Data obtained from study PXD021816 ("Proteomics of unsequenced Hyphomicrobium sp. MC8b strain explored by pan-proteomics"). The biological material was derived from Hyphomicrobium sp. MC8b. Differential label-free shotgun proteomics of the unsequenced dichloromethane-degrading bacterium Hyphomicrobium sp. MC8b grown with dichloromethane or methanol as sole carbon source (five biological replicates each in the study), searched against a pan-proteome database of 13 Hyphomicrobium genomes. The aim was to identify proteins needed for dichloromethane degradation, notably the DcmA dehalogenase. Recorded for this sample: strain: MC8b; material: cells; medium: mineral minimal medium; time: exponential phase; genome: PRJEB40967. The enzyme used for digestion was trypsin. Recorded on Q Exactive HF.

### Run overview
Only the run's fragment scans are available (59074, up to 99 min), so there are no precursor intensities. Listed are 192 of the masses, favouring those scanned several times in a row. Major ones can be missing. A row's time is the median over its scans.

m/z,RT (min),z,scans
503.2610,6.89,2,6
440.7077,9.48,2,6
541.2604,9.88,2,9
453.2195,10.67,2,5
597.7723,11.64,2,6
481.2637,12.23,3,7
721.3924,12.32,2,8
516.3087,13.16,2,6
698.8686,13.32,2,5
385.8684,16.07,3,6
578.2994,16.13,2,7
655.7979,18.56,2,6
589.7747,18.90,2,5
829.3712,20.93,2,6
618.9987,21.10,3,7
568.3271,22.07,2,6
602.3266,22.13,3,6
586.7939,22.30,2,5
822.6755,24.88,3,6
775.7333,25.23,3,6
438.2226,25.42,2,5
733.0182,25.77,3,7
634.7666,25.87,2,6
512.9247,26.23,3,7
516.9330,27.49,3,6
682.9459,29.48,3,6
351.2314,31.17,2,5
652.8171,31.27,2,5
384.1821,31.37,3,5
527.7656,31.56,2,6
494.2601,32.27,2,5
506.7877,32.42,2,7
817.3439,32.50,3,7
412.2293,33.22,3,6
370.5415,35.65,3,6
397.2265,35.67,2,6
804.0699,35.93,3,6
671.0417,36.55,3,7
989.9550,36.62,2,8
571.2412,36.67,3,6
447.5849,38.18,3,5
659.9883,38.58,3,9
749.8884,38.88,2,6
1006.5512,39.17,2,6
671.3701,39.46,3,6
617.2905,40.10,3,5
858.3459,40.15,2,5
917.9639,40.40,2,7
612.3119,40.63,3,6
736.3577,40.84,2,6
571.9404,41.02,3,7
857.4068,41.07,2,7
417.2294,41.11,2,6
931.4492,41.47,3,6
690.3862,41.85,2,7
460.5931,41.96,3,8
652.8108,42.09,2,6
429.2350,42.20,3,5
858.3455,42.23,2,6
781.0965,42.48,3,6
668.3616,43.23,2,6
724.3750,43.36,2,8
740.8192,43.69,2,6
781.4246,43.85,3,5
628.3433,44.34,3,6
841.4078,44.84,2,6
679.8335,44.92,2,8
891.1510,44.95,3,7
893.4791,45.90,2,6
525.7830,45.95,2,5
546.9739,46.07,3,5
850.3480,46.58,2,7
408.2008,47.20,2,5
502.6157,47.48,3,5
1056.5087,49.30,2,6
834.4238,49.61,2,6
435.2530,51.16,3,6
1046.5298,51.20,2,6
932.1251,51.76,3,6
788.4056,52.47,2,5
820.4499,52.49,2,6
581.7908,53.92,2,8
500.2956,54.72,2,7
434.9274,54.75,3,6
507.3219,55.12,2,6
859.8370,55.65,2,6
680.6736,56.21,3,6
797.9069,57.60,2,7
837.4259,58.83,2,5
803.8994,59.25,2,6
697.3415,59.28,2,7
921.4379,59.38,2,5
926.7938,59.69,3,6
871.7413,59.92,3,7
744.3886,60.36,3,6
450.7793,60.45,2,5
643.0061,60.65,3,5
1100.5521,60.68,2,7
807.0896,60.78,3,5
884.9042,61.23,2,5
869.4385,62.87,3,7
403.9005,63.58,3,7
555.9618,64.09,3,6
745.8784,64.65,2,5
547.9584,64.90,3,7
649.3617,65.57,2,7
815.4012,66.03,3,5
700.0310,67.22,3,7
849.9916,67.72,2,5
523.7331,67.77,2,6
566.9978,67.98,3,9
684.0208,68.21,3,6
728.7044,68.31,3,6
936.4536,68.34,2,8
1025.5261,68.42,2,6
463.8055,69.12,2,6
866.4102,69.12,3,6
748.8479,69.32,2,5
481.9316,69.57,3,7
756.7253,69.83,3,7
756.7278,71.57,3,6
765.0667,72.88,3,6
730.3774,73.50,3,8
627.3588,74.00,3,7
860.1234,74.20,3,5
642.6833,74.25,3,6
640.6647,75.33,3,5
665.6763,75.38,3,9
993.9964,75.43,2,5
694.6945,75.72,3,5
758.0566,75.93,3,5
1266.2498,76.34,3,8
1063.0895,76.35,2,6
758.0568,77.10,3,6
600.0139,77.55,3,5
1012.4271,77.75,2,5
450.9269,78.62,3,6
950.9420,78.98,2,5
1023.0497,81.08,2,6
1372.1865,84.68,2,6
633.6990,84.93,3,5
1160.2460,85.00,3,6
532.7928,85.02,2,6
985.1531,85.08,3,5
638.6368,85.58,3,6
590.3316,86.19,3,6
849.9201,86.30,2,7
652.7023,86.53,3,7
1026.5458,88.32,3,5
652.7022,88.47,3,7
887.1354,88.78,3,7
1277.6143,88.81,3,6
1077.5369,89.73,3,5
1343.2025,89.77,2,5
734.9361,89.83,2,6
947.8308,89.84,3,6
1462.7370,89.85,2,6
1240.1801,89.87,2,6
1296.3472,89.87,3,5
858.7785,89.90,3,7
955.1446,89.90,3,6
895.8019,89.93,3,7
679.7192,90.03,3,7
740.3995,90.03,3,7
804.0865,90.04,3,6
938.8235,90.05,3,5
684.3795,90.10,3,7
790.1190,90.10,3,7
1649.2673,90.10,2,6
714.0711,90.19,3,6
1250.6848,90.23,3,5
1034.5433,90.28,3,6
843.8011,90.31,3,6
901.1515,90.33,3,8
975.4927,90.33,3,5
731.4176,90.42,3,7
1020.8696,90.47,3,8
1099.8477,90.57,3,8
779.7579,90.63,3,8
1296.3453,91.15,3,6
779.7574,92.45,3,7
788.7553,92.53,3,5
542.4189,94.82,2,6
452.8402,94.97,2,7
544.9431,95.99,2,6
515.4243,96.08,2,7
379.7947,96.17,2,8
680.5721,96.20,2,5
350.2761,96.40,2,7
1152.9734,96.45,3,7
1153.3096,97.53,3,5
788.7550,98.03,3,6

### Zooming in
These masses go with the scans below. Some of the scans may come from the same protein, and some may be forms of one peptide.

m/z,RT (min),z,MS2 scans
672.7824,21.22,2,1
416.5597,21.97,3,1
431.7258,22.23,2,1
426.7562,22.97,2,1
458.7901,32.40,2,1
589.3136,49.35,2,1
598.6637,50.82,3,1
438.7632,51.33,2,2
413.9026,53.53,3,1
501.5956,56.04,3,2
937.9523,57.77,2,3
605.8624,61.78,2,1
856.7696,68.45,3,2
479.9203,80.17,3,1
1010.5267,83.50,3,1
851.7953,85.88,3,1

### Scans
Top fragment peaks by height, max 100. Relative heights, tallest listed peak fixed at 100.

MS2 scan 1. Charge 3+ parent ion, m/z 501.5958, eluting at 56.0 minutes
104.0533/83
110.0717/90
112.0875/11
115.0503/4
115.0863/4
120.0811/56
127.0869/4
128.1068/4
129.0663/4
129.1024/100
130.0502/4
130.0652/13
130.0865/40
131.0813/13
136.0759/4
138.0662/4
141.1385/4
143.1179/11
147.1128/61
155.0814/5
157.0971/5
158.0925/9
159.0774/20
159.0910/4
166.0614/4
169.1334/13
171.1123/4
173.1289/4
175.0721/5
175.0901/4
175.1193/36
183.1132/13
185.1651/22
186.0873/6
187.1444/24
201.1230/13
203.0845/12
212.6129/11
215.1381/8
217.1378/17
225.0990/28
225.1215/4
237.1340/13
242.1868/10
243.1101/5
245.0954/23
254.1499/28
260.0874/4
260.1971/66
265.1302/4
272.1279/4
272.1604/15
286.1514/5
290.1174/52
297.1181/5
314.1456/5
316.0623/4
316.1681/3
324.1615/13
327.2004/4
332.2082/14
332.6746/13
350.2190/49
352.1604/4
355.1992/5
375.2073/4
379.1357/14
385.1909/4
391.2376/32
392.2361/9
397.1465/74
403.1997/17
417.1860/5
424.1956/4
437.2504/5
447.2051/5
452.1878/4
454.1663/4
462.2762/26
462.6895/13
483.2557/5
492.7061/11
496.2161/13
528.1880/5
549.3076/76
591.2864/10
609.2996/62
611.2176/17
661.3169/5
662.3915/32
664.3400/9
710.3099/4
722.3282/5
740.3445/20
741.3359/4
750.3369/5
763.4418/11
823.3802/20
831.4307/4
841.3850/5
Assignment: LVHSGDMTLSAMLK - almost certain, 99%
Fragment ions: 104.0533 immonium M, 110.0717 immonium H, 129.1024 y1-H2O, 130.0865 y1-NH3, 131.0813 int. SA-CO, 147.1128 y1, 159.0774 int. SA, 173.1289 int. LS-CO, 175.0901 int. AM-CO, 183.1132 int. LS-H2O, 185.1651 a2, 187.1444 int. TL-CO, 201.1230 int. LS, 203.0845 int. AM, 215.1381 int. TL, 225.0990 int. HS, 237.1340 int. VH, 242.1868 y2-H2O, 254.1499 int. LSA-H2O, 260.0874 int. SGD, 260.1971 y2, 272.1604 int. LSA, 290.1174 int. SAM, 316.1681 int. AML, 332.2082 b3-H2O, 350.2190 b3, 385.1909 y11+++, 391.2376 y3, 397.1465 int. HSGD, 403.1997 int. LSAM, 437.2504 b4, 462.2762 y4, 549.3076 y5, 591.2864 b6-H2O, 609.2996 b6, 662.3915 y6, 722.3282 b7-H2O, 740.3445 b7, 763.4418 y7, 823.3802 b8-H2O, 841.3850 b8

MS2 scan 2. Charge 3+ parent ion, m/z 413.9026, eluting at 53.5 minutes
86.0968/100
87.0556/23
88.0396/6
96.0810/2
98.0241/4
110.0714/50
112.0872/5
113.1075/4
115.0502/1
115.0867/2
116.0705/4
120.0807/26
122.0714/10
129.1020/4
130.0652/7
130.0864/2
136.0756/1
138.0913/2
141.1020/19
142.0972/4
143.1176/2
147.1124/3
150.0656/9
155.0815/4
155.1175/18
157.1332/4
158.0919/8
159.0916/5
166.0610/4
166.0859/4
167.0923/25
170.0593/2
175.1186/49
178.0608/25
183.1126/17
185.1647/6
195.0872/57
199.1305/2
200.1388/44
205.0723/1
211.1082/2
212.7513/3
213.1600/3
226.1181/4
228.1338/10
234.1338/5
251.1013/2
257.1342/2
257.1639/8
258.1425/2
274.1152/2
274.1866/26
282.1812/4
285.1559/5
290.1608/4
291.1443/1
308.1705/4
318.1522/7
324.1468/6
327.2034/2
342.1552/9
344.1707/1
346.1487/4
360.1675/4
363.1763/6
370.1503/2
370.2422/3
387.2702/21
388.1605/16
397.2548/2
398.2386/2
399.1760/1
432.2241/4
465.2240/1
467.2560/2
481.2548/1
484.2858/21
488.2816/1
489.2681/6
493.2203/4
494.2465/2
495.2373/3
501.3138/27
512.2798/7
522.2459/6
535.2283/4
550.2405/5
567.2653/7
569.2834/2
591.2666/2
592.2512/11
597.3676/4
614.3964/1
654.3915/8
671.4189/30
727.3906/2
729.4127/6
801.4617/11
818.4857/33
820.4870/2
Assignment: NIGHFGLNLVR - almost certain, 99%
Fragment ions: 86.0968 immonium L/I, 87.0556 a1, 110.0714 immonium H, 112.0872 immonium R-NH3, 120.0807 immonium F, 158.0919 y1-NH3, 167.0923 int. GH-CO, 175.1186 y1, 185.1647 int. LV-CO, 195.0872 int. GH, 200.1388 a2, 211.1082 b2-NH3, 213.1600 int. LV, 228.1338 b2, 274.1866 y2, 285.1559 b3, 308.1705 int. IGH, 327.2034 int. NLV, 342.1552 int. GHF, 370.2422 y3-NH3, 387.2702 y3, 398.2386 int. GLNL, 399.1760 int. GHFG, 432.2241 int. FGLN, 484.2858 y4-NH3, 501.3138 y4, 569.2834 b5, 597.3676 y5-NH3, 614.3964 y5, 654.3915 y6-NH3, 671.4189 y6, 801.4617 y7-NH3, 818.4857 y7

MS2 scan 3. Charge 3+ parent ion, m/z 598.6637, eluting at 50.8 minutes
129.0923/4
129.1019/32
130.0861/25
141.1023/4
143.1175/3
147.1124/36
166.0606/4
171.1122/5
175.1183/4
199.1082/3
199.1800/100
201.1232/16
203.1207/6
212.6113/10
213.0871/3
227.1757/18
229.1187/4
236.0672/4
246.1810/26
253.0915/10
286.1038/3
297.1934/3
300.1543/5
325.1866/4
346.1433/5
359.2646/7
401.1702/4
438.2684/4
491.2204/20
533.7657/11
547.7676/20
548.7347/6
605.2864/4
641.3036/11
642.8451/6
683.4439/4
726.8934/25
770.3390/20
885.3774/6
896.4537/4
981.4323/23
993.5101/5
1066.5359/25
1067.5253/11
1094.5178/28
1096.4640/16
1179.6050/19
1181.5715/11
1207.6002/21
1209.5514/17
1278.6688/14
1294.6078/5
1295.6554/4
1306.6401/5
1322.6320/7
Assignment: LIDPASNRDEPGGLLVK - almost certain, 98%
Fragment ions: 129.1019 y1-H2O, 130.0861 y1-NH3, 143.1175 int. GL-CO, 147.1124 y1, 171.1122 int. GL, 199.1800 a2, 201.1232 int. ID-CO, 213.0871 int. DP, 227.1757 b2, 229.1187 int. ID, 246.1810 y2, 325.1866 int. PGGL, 359.2646 y3, 438.2684 int. PGGLL, 641.3036 int. PASNRD, 642.8451 y12++, 683.4439 y7, 726.8934 y14++, 1094.5178 b10-NH3, 1322.6320 b13

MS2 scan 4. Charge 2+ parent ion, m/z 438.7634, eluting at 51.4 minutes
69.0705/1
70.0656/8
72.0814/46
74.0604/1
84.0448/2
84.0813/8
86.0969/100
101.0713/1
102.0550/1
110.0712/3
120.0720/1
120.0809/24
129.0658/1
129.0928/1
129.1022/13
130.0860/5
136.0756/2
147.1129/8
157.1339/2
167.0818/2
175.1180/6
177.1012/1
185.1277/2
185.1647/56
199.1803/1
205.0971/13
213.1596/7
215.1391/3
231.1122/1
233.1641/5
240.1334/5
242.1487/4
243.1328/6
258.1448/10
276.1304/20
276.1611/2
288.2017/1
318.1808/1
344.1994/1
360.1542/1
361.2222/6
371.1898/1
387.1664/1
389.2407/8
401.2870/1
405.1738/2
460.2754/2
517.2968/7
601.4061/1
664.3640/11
Assignment: VIFGALEK - highly likely, 95%
Fragment ions: 72.0814 immonium V, 84.0448 immonium E-H2O, 84.0813 immonium K-NH3, 86.0969 immonium L/I, 101.0713 int. GA-CO, 102.0550 immonium E, 120.0809 immonium F, 129.0658 int. GA, 129.1022 y1-H2O, 130.0860 y1-NH3, 147.1129 y1, 157.1339 int. AL-CO, 177.1012 int. FG-CO, 185.1277 int. AL, 185.1647 a2, 205.0971 int. FG, 213.1596 b2, 215.1391 int. LE-CO, 242.1487 int. GAL, 243.1328 int. LE, 258.1448 y2-H2O, 318.1808 int. IFG, 371.1898 int. GALE, 389.2407 y3, 460.2754 y4, 517.2968 y5, 664.3640 y6

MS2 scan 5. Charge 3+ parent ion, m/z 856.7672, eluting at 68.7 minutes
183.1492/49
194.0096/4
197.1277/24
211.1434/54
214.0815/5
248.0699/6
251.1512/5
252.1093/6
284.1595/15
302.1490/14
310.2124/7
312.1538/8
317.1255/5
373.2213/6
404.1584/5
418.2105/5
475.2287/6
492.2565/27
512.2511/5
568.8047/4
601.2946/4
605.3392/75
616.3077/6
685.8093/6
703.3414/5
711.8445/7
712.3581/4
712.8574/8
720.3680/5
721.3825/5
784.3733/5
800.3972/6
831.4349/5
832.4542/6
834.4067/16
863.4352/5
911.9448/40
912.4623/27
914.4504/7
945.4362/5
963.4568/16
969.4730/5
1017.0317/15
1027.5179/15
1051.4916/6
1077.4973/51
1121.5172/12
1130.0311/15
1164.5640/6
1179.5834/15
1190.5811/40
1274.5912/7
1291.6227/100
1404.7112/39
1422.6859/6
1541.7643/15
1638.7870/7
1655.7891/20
Assignment: LPVSC[Carbamidomethyl]GVSINHLTLNENDIGPYR - almost certain, 99%
Fragment ions: 183.1492 a2, 197.1277 int. PV, 211.1434 b2, 248.0699 int. SC[Carbamidomethyl], 251.1512 int. HL, 252.1093 int. NH, 284.1595 int. PVS, 310.2124 b3, 317.1255 int. C[Carbamidomethyl]GV, 404.1584 int. VSC[Carbamidomethyl]G, 418.2105 y3-NH3, 475.2287 y4-NH3, 492.2565 y4, 605.3392 y5, 703.3414 y6-NH3, 720.3680 y6, 800.3972 b8, 834.4067 y7, 945.4362 y8-H2O, 963.4568 y8, 969.4730 y17-NH3++, 1027.5179 b10, 1077.4973 y9, 1121.5172 y20-NH3++, 1130.0311 y20++, 1164.5640 b11, 1179.5834 y21++, 1190.5811 y10, 1274.5912 y11-NH3, 1291.6227 y11, 1404.7112 y12, 1541.7643 y13, 1638.7870 y14-NH3, 1655.7891 y14

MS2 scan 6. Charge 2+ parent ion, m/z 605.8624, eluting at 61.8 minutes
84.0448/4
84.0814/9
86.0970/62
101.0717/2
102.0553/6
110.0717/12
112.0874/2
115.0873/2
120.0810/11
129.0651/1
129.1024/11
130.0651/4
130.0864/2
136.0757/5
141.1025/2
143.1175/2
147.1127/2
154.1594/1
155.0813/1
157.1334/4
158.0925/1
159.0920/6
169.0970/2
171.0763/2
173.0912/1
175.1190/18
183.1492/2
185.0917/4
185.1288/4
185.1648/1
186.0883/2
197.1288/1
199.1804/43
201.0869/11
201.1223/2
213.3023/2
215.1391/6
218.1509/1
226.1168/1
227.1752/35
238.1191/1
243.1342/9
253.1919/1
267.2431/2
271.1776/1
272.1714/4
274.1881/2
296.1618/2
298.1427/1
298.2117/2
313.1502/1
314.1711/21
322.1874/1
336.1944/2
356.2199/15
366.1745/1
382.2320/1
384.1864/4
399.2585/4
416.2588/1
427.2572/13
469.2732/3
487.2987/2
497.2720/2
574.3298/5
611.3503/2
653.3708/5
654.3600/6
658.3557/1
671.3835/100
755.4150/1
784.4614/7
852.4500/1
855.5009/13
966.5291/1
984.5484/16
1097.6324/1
Assignment: LLEAIPSAGALR - almost certain, 99%
Fragment ions: 84.0448 immonium E-H2O, 86.0970 immonium L/I, 101.0717 int. AG-CO, 102.0553 immonium E, 112.0874 immonium R-NH3, 129.0651 int. AG, 157.1334 int. AI-CO, 158.0925 y1-NH3, 173.0912 int. EA-CO, 175.1190 y1, 185.0917 int. PS, 185.1288 int. AI, 199.1804 a2, 201.0869 int. EA, 215.1391 int. LE-CO, 227.1752 b2, 243.1342 int. LE, 271.1776 y2-NH3, 296.1618 int. LEA-H2O, 313.1502 int. PSAG, 314.1711 int. LEA, 336.1944 y7++, 356.2199 b3, 384.1864 int. PSAGA, 399.2585 a4, 416.2588 y4, 427.2572 b4, 487.2987 y5, 497.2720 int. PSAGAL, 574.3298 y6, 653.3708 y7-H2O, 654.3600 y7-NH3, 671.3835 y7, 784.4614 y8, 855.5009 y9, 966.5291 y10-H2O, 984.5484 y10, 1097.6324 y11

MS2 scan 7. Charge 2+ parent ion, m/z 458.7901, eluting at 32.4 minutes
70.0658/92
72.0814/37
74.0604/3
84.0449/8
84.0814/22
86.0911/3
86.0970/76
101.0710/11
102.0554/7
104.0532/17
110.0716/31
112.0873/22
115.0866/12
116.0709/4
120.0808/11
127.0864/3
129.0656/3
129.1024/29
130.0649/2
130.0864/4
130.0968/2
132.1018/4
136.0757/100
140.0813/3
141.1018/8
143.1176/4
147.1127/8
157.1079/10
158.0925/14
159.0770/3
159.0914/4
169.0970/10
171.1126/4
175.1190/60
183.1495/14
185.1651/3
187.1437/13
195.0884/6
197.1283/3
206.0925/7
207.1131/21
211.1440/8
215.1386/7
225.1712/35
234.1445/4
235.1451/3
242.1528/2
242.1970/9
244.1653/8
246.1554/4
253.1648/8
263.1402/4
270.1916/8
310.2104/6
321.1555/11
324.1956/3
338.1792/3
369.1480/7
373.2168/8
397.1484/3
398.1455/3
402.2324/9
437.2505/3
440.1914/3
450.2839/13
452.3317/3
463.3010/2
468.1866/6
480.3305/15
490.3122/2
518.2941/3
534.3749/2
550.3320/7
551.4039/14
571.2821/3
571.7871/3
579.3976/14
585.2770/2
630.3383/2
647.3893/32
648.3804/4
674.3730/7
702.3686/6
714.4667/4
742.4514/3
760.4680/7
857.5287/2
Assignment: RLPLVYR - almost certain, 99%
Fragment ions: 70.0658 immonium P, 72.0814 immonium V, 86.0970 immonium L/I, 112.0873 immonium R-NH3, 136.0757 immonium Y, 157.1079 y1-H2O, 158.0925 y1-NH3, 175.1190 y1, 183.1495 int. LP-CO, 211.1440 int. LP, 235.1451 int. VY-CO, 242.1970 a2, 253.1648 b2-NH3, 263.1402 int. VY, 270.1916 b2, 310.2104 int. PLV, 321.1555 y2-NH3, 324.1956 y5++, 338.1792 y2, 437.2505 y3, 450.2839 prec-NH3++, 452.3317 a4, 463.3010 b4-NH3, 480.3305 b4, 550.3320 y4, 551.4039 a5, 579.3976 b5, 647.3893 y5, 714.4667 a6, 742.4514 b6, 760.4680 y6

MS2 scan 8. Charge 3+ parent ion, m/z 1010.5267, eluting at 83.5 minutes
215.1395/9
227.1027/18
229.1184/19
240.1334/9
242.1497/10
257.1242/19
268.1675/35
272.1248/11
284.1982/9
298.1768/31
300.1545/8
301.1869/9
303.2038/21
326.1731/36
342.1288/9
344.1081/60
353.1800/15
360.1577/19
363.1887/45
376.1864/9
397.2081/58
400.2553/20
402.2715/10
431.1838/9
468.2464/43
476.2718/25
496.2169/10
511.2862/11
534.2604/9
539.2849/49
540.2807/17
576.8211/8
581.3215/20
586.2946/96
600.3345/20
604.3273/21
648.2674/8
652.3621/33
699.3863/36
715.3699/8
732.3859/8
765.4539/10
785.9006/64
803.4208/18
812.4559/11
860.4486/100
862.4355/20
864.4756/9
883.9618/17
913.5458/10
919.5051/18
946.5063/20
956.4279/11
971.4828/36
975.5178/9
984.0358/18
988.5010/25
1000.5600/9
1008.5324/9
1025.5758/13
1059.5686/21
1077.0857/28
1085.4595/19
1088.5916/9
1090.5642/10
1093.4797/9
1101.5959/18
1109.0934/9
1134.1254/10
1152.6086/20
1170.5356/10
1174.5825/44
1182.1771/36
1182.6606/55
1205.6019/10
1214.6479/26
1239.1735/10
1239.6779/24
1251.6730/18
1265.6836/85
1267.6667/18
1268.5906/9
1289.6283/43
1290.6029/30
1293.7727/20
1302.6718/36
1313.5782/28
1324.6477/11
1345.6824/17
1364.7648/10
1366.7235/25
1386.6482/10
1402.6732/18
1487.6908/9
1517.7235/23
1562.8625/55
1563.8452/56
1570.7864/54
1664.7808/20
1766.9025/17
Assignment: no peptide assigned

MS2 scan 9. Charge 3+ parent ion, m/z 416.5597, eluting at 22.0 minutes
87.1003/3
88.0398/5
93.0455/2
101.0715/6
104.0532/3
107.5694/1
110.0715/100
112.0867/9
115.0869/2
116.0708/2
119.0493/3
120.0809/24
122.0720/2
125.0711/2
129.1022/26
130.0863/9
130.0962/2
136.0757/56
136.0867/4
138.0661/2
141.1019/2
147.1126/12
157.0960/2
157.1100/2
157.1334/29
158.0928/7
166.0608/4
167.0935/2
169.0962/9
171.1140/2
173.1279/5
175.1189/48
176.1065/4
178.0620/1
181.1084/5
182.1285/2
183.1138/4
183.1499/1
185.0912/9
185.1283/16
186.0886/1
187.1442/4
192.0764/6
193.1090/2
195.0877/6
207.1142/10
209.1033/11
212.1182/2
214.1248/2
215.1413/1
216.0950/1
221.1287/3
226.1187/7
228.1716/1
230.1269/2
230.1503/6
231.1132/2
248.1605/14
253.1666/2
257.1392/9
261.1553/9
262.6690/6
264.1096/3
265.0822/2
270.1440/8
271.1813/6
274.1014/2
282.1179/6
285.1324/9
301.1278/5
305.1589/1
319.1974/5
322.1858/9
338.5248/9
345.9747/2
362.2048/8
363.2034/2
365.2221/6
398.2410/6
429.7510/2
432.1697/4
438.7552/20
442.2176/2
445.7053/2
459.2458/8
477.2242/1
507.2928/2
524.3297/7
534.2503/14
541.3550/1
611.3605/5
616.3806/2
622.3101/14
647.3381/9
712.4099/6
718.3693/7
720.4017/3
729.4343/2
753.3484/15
Assignment: YAHFTSPIRR - highly likely, 95%
Fragment ions: 110.0715 immonium H, 112.0867 immonium R-NH3, 120.0809 immonium F, 136.0757 immonium Y, 157.0960 int. SP-CO, 158.0928 y1-NH3, 175.1189 y1, 181.1084 int. AH-CO, 185.0912 int. SP, 207.1142 a2, 209.1033 int. AH, 257.1392 int. HF-CO, 262.6690 y4-NH3++, 271.1813 y4++, 285.1324 int. HF, 338.5248 y8+++, 362.2048 y9+++, 365.2221 y6++, 429.7510 y7-H2O++, 438.7552 y7++, 524.3297 y4-NH3, 541.3550 y4, 611.3605 y5-NH3, 712.4099 y6-NH3, 729.4343 y6

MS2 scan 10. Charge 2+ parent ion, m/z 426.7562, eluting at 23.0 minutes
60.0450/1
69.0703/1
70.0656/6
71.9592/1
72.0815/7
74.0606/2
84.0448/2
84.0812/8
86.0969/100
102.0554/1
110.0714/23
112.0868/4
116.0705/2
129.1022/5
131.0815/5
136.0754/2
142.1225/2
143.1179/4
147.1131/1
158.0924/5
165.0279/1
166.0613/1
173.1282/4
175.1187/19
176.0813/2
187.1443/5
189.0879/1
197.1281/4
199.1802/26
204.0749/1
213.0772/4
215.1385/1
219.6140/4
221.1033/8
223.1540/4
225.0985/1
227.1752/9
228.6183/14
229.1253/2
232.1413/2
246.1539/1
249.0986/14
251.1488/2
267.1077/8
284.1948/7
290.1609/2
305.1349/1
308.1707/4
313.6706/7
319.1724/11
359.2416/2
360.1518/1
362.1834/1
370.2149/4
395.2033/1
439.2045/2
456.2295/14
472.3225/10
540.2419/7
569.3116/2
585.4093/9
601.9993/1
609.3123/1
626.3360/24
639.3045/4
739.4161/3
Assignment: LLGLHSGR - almost certain, 99%
Fragment ions: 60.0450 immonium S, 86.0969 immonium L/I, 110.0714 immonium H, 112.0868 immonium R-NH3, 158.0924 y1-NH3, 175.1187 y1, 199.1802 a2, 219.6140 y4-H2O++, 223.1540 int. LH-CO, 225.0985 int. HS, 227.1752 b2, 228.6183 y4++, 232.1413 y2, 251.1488 int. LH, 284.1948 b3, 308.1707 int. GLH, 313.6706 y6++, 319.1724 y3, 370.2149 y7++, 395.2033 int. GLHS, 439.2045 y4-NH3, 456.2295 y4, 569.3116 y5, 609.3123 y6-NH3, 626.3360 y6, 739.4161 y7

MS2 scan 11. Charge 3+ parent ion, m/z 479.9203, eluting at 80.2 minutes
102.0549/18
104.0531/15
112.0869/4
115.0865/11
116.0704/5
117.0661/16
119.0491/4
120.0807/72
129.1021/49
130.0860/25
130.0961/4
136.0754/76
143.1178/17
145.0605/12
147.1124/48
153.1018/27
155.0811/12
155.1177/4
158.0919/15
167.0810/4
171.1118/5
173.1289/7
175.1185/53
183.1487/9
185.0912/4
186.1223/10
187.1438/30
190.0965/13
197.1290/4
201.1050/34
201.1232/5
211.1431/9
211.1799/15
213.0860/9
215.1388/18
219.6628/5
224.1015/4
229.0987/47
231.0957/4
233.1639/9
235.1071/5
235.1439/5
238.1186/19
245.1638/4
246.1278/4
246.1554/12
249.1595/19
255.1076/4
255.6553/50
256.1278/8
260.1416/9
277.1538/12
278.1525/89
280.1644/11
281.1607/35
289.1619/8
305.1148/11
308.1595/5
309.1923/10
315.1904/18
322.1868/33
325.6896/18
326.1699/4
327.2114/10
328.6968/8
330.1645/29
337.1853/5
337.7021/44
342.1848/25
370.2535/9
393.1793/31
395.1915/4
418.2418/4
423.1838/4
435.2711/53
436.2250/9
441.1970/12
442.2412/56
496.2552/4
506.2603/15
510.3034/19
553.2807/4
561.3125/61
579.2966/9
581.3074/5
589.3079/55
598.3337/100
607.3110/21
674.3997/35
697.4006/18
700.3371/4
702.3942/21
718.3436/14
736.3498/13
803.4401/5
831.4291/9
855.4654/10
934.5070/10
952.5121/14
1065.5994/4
Assignment: GLRDFLETLDMK - almost certain, 99%
Fragment ions: 102.0549 immonium E, 104.0531 immonium M, 112.0869 immonium R-NH3, 120.0807 immonium F, 129.1021 y1-H2O, 130.0860 y1-NH3, 143.1178 a2, 147.1124 y1, 153.1018 b2-H2O, 171.1118 b2, 260.1416 y2-H2O, 278.1525 y2, 327.2114 b3, 330.1645 int. TLD, 393.1793 y3, 442.2412 b4, 506.2603 y4, 561.3125 a5, 589.3079 b5, 607.3110 y5, 674.3997 a6, 702.3942 b6, 718.3436 y6-H2O, 736.3498 y6, 803.4401 a7, 831.4291 b7

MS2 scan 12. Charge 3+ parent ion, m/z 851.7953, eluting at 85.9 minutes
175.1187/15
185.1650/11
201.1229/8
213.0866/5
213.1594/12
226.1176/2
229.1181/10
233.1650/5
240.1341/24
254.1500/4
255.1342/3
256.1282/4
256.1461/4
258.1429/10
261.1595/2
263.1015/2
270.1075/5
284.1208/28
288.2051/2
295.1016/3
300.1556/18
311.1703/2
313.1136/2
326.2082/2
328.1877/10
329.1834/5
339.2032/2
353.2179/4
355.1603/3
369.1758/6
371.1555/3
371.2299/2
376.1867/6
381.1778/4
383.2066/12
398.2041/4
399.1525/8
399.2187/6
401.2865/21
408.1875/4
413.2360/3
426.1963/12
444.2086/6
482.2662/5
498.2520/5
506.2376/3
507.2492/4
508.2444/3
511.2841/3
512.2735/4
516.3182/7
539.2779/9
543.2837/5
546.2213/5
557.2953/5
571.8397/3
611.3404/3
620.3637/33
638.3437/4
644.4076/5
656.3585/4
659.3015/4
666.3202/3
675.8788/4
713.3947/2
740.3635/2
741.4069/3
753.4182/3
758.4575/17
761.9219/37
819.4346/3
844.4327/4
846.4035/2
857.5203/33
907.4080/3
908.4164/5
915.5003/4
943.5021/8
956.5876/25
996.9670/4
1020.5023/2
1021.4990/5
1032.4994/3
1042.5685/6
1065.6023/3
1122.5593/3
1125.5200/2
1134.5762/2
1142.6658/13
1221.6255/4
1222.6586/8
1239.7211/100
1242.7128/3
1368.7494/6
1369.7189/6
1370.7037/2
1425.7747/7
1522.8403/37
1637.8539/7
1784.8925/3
Assignment: GSIADLVLFDPGEPWVVNKDLLR - almost certain, 99%
Fragment ions: 175.1187 y1, 185.1650 int. LV-CO, 201.1229 int. SI, 213.0866 int. DP, 213.1594 int. LV, 229.1181 int. DL, 233.1650 int. LF-CO, 240.1341 b3-H2O, 258.1429 b3, 261.1595 int. LF, 263.1015 int. FD, 270.1075 int. DPG, 288.2051 y2, 300.1556 int. IAD, 311.1703 b4-H2O, 328.1877 int. DLV, 329.1834 b4, 376.1867 int. LFD, 381.1778 int. PGEP, 383.2066 int. PWV, 399.1525 int. DPGE, 401.2865 y3, 413.2360 int. IADL, 426.1963 b5-H2O, 444.2086 b5, 516.3182 y4, 539.2779 b6-H2O, 557.2953 b6, 571.8397 y9++, 620.3637 y10++, 638.3437 b7-H2O, 644.4076 y5, 656.3585 b7, 666.3202 int. PGEPWV, 675.8788 y11-H2O++, 713.3947 y12++, 753.4182 y13-NH3++, 758.4575 y6, 761.9219 y13++, 819.4346 y14++, 857.5203 y7, 956.5876 y8, 1142.6658 y9, 1239.7211 y10, 1368.7494 y11, 1425.7747 y12, 1522.8403 y13, 1637.8539 y14

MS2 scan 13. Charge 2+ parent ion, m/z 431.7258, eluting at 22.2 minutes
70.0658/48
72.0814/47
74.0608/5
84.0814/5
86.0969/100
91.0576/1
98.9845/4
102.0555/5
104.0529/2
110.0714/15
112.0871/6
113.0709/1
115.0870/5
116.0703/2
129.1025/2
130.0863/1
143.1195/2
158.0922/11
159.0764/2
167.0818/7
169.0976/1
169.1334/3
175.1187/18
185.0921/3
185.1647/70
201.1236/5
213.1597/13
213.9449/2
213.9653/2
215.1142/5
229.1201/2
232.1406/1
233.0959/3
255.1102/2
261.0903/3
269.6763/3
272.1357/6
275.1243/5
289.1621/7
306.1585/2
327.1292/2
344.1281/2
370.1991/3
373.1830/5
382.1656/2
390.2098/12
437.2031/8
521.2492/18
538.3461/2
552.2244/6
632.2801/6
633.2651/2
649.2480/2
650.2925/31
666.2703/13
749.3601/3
Assignment: LVEMTGGR - about even, 50%; else IVEMTGGR - about even, 50%
The sequence fits with Ile and with Leu.
Fragment ions, taking the likeliest candidate: 72.0814 immonium V, 74.0608 immonium T, 86.0969 immonium L/I, 102.0555 immonium E, 104.0529 immonium M, 112.0871 immonium R-NH3, 158.0922 y1-NH3, 159.0764 int. TG, 175.1187 y1, 185.1647 a2, 201.1236 int. VE-CO, 213.1597 b2, 215.1142 y2-NH3, 229.1201 int. VE, 232.1406 y2, 233.0959 int. MT, 261.0903 int. EM, 272.1357 y3-NH3, 289.1621 y3, 373.1830 y4-NH3, 390.2098 y4, 521.2492 y5, 632.2801 y6-H2O, 633.2651 y6-NH3, 650.2925 y6, 749.3601 y7

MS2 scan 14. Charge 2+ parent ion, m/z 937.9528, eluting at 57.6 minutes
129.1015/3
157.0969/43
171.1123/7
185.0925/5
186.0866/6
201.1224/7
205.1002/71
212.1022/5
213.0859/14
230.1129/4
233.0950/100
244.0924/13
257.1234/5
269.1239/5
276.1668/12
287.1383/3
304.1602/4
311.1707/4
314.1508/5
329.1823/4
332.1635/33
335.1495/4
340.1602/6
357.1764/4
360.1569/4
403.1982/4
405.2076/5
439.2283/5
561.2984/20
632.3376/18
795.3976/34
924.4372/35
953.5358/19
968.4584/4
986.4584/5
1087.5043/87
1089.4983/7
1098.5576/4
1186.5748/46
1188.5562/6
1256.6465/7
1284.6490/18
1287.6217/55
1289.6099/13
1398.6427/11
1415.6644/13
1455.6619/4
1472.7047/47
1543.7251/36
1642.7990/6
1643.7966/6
Assignment: TMVAGQTVYEYAGVERT - almost certain, 99%
Fragment ions: 129.1015 int. GV-CO, 157.0969 int. GV, 171.1123 int. VA, 186.0866 int. GQ, 201.1224 int. TV, 205.1002 a2, 212.1022 int. QT-H2O, 230.1129 int. QT, 233.0950 b2, 257.1234 int. AGQ, 276.1668 y2, 311.1707 int. QTV-H2O, 314.1508 b3-H2O, 329.1823 int. QTV, 332.1635 b3, 357.1764 int. AGVE, 403.1982 b4, 405.2076 y3, 561.2984 y5, 632.3376 y6, 795.3976 y7, 924.4372 y8, 1087.5043 y9, 1186.5748 y10, 1287.6217 y11, 1398.6427 y12-NH3, 1415.6644 y12, 1455.6619 y13-NH3, 1472.7047 y13, 1543.7251 y14, 1642.7990 y15, 1643.7966 y15 isotope

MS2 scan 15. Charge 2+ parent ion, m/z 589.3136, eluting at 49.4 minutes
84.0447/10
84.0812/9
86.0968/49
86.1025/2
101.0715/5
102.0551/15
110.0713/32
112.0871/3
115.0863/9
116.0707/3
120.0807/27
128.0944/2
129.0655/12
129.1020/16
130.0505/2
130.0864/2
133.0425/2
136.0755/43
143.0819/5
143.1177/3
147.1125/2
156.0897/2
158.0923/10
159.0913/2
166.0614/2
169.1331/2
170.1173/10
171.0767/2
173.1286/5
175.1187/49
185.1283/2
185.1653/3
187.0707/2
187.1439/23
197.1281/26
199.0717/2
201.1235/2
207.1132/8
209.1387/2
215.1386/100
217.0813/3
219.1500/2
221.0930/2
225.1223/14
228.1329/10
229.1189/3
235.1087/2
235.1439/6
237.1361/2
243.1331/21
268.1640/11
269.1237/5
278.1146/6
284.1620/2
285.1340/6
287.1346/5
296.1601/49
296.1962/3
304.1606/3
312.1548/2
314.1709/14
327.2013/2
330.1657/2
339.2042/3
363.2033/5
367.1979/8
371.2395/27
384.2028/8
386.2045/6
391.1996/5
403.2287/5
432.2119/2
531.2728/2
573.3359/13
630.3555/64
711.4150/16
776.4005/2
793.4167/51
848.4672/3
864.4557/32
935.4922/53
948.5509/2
Assignment: EIAAYGGLVER - almost certain, 99%
Fragment ions: 84.0447 immonium E-H2O, 86.0968 immonium L/I, 102.0551 a1, 112.0871 immonium R-NH3, 115.0863 int. AA-CO, 136.0755 immonium Y, 143.0819 int. AA, 158.0923 y1-NH3, 175.1187 y1, 185.1283 int. IA, 201.1235 int. VE-CO, 207.1132 int. AY-CO, 215.1386 a2, 221.0930 int. YG, 225.1223 b2-H2O, 228.1329 int. GGL, 229.1189 int. VE, 235.1087 int. AY, 243.1331 b2, 278.1146 int. YGG, 287.1346 y2-NH3, 296.1601 b3-H2O, 304.1606 y2, 314.1709 b3, 327.2013 int. GGLV, 367.1979 b4-H2O, 386.2045 y3-NH3, 391.1996 int. YGGL, 403.2287 y3, 573.3359 y5, 630.3555 y6, 793.4167 y7, 864.4557 y8, 935.4922 y9

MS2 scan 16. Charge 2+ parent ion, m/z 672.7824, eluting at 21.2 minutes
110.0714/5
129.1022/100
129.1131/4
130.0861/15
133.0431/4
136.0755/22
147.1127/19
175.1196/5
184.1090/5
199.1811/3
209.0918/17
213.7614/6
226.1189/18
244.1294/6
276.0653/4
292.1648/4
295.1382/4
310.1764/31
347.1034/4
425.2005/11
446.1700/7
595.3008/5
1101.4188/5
Assignment: DKC[Carbamidomethyl]DAC[Carbamidomethyl]GLDYK - highly likely, 95%
Fragment ions: 129.1022 y1-H2O, 130.0861 y1-NH3, 133.0431 immonium C(cam), 136.0755 immonium Y, 147.1127 y1, 226.1189 b2-H2O, 244.1294 b2, 276.0653 int. C[Carbamidomethyl]D, 292.1648 y2-H2O, 310.1764 y2, 347.1034 int. C[Carbamidomethyl]DA, 425.2005 y3, 446.1700 int. C[Carbamidomethyl]GLD, 595.3008 y5, 1101.4188 y9

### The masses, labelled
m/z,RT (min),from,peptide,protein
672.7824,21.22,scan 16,DKC[Carbamidomethyl]DAC[Carbamidomethyl]GLDYK,-
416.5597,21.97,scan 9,YAHFTSPIRR,rnr
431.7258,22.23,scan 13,LVEMTGGR (I or L uncertain),Dihydroorotase (A0A1I7N103)
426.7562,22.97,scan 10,LLGLHSGR,Dihydroorotase (A0A1I7N103)
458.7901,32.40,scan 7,RLPLVYR,rnr
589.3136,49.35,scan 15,EIAAYGGLVER,NADH dehydrogenase subunit M (A0A1I7NGA8)
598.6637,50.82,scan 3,LIDPASNRDEPGGLLVK,Dihydroorotase (A0A1I7N103)
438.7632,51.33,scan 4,VIFGALEK,NADH dehydrogenase subunit M (A0A1I7NGA8)
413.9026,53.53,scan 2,NIGHFGLNLVR,rnr
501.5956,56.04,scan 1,LVHSGDMTLSAMLK,Dihydroorotase (A0A1I7N103)
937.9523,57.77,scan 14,TMVAGQTVYEYAGVERT,Dihydroorotase (A0A1I7N103)
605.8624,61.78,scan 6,LLEAIPSAGALR,rnr
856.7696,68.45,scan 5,LPVSC[Carbamidomethyl]GVSINHLTLNENDIGPYR,Dihydroorotase (A0A1I7N103)
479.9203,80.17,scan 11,GLRDFLETLDMK,rnr
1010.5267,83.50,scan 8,no label,-
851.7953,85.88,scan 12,GSIADLVLFDPGEPWVVNKDLLR,Dihydroorotase (A0A1I7N103)

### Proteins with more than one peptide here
- Scans 1, 3, 5, 10, 12, 13 and 14: 7 peptides of Dihydroorotase (SAMN04488557_0978, A0A1I7N103, Hyphomicrobium facile). These scans cover residues 22-38, 234-241, 264-286, 352-365, 374-381, 385-407 and 427-443 of its 443 residues.
- Scans 2, 6, 7, 9 and 11: 5 peptides of Ribonuclease R (rnr, A0A1I7N129, Hyphomicrobium facile). These scans cover residues 486-492, 504-515, 560-580 and 710-721 of its 756 residues.
- Scans 4 and 15: 2 peptides of NADH dehydrogenase subunit M (SAMN04488557_2055, A0A1I7NGA8, Hyphomicrobium facile). These scans cover residues 353-363 and 426-433 of its 499 residues.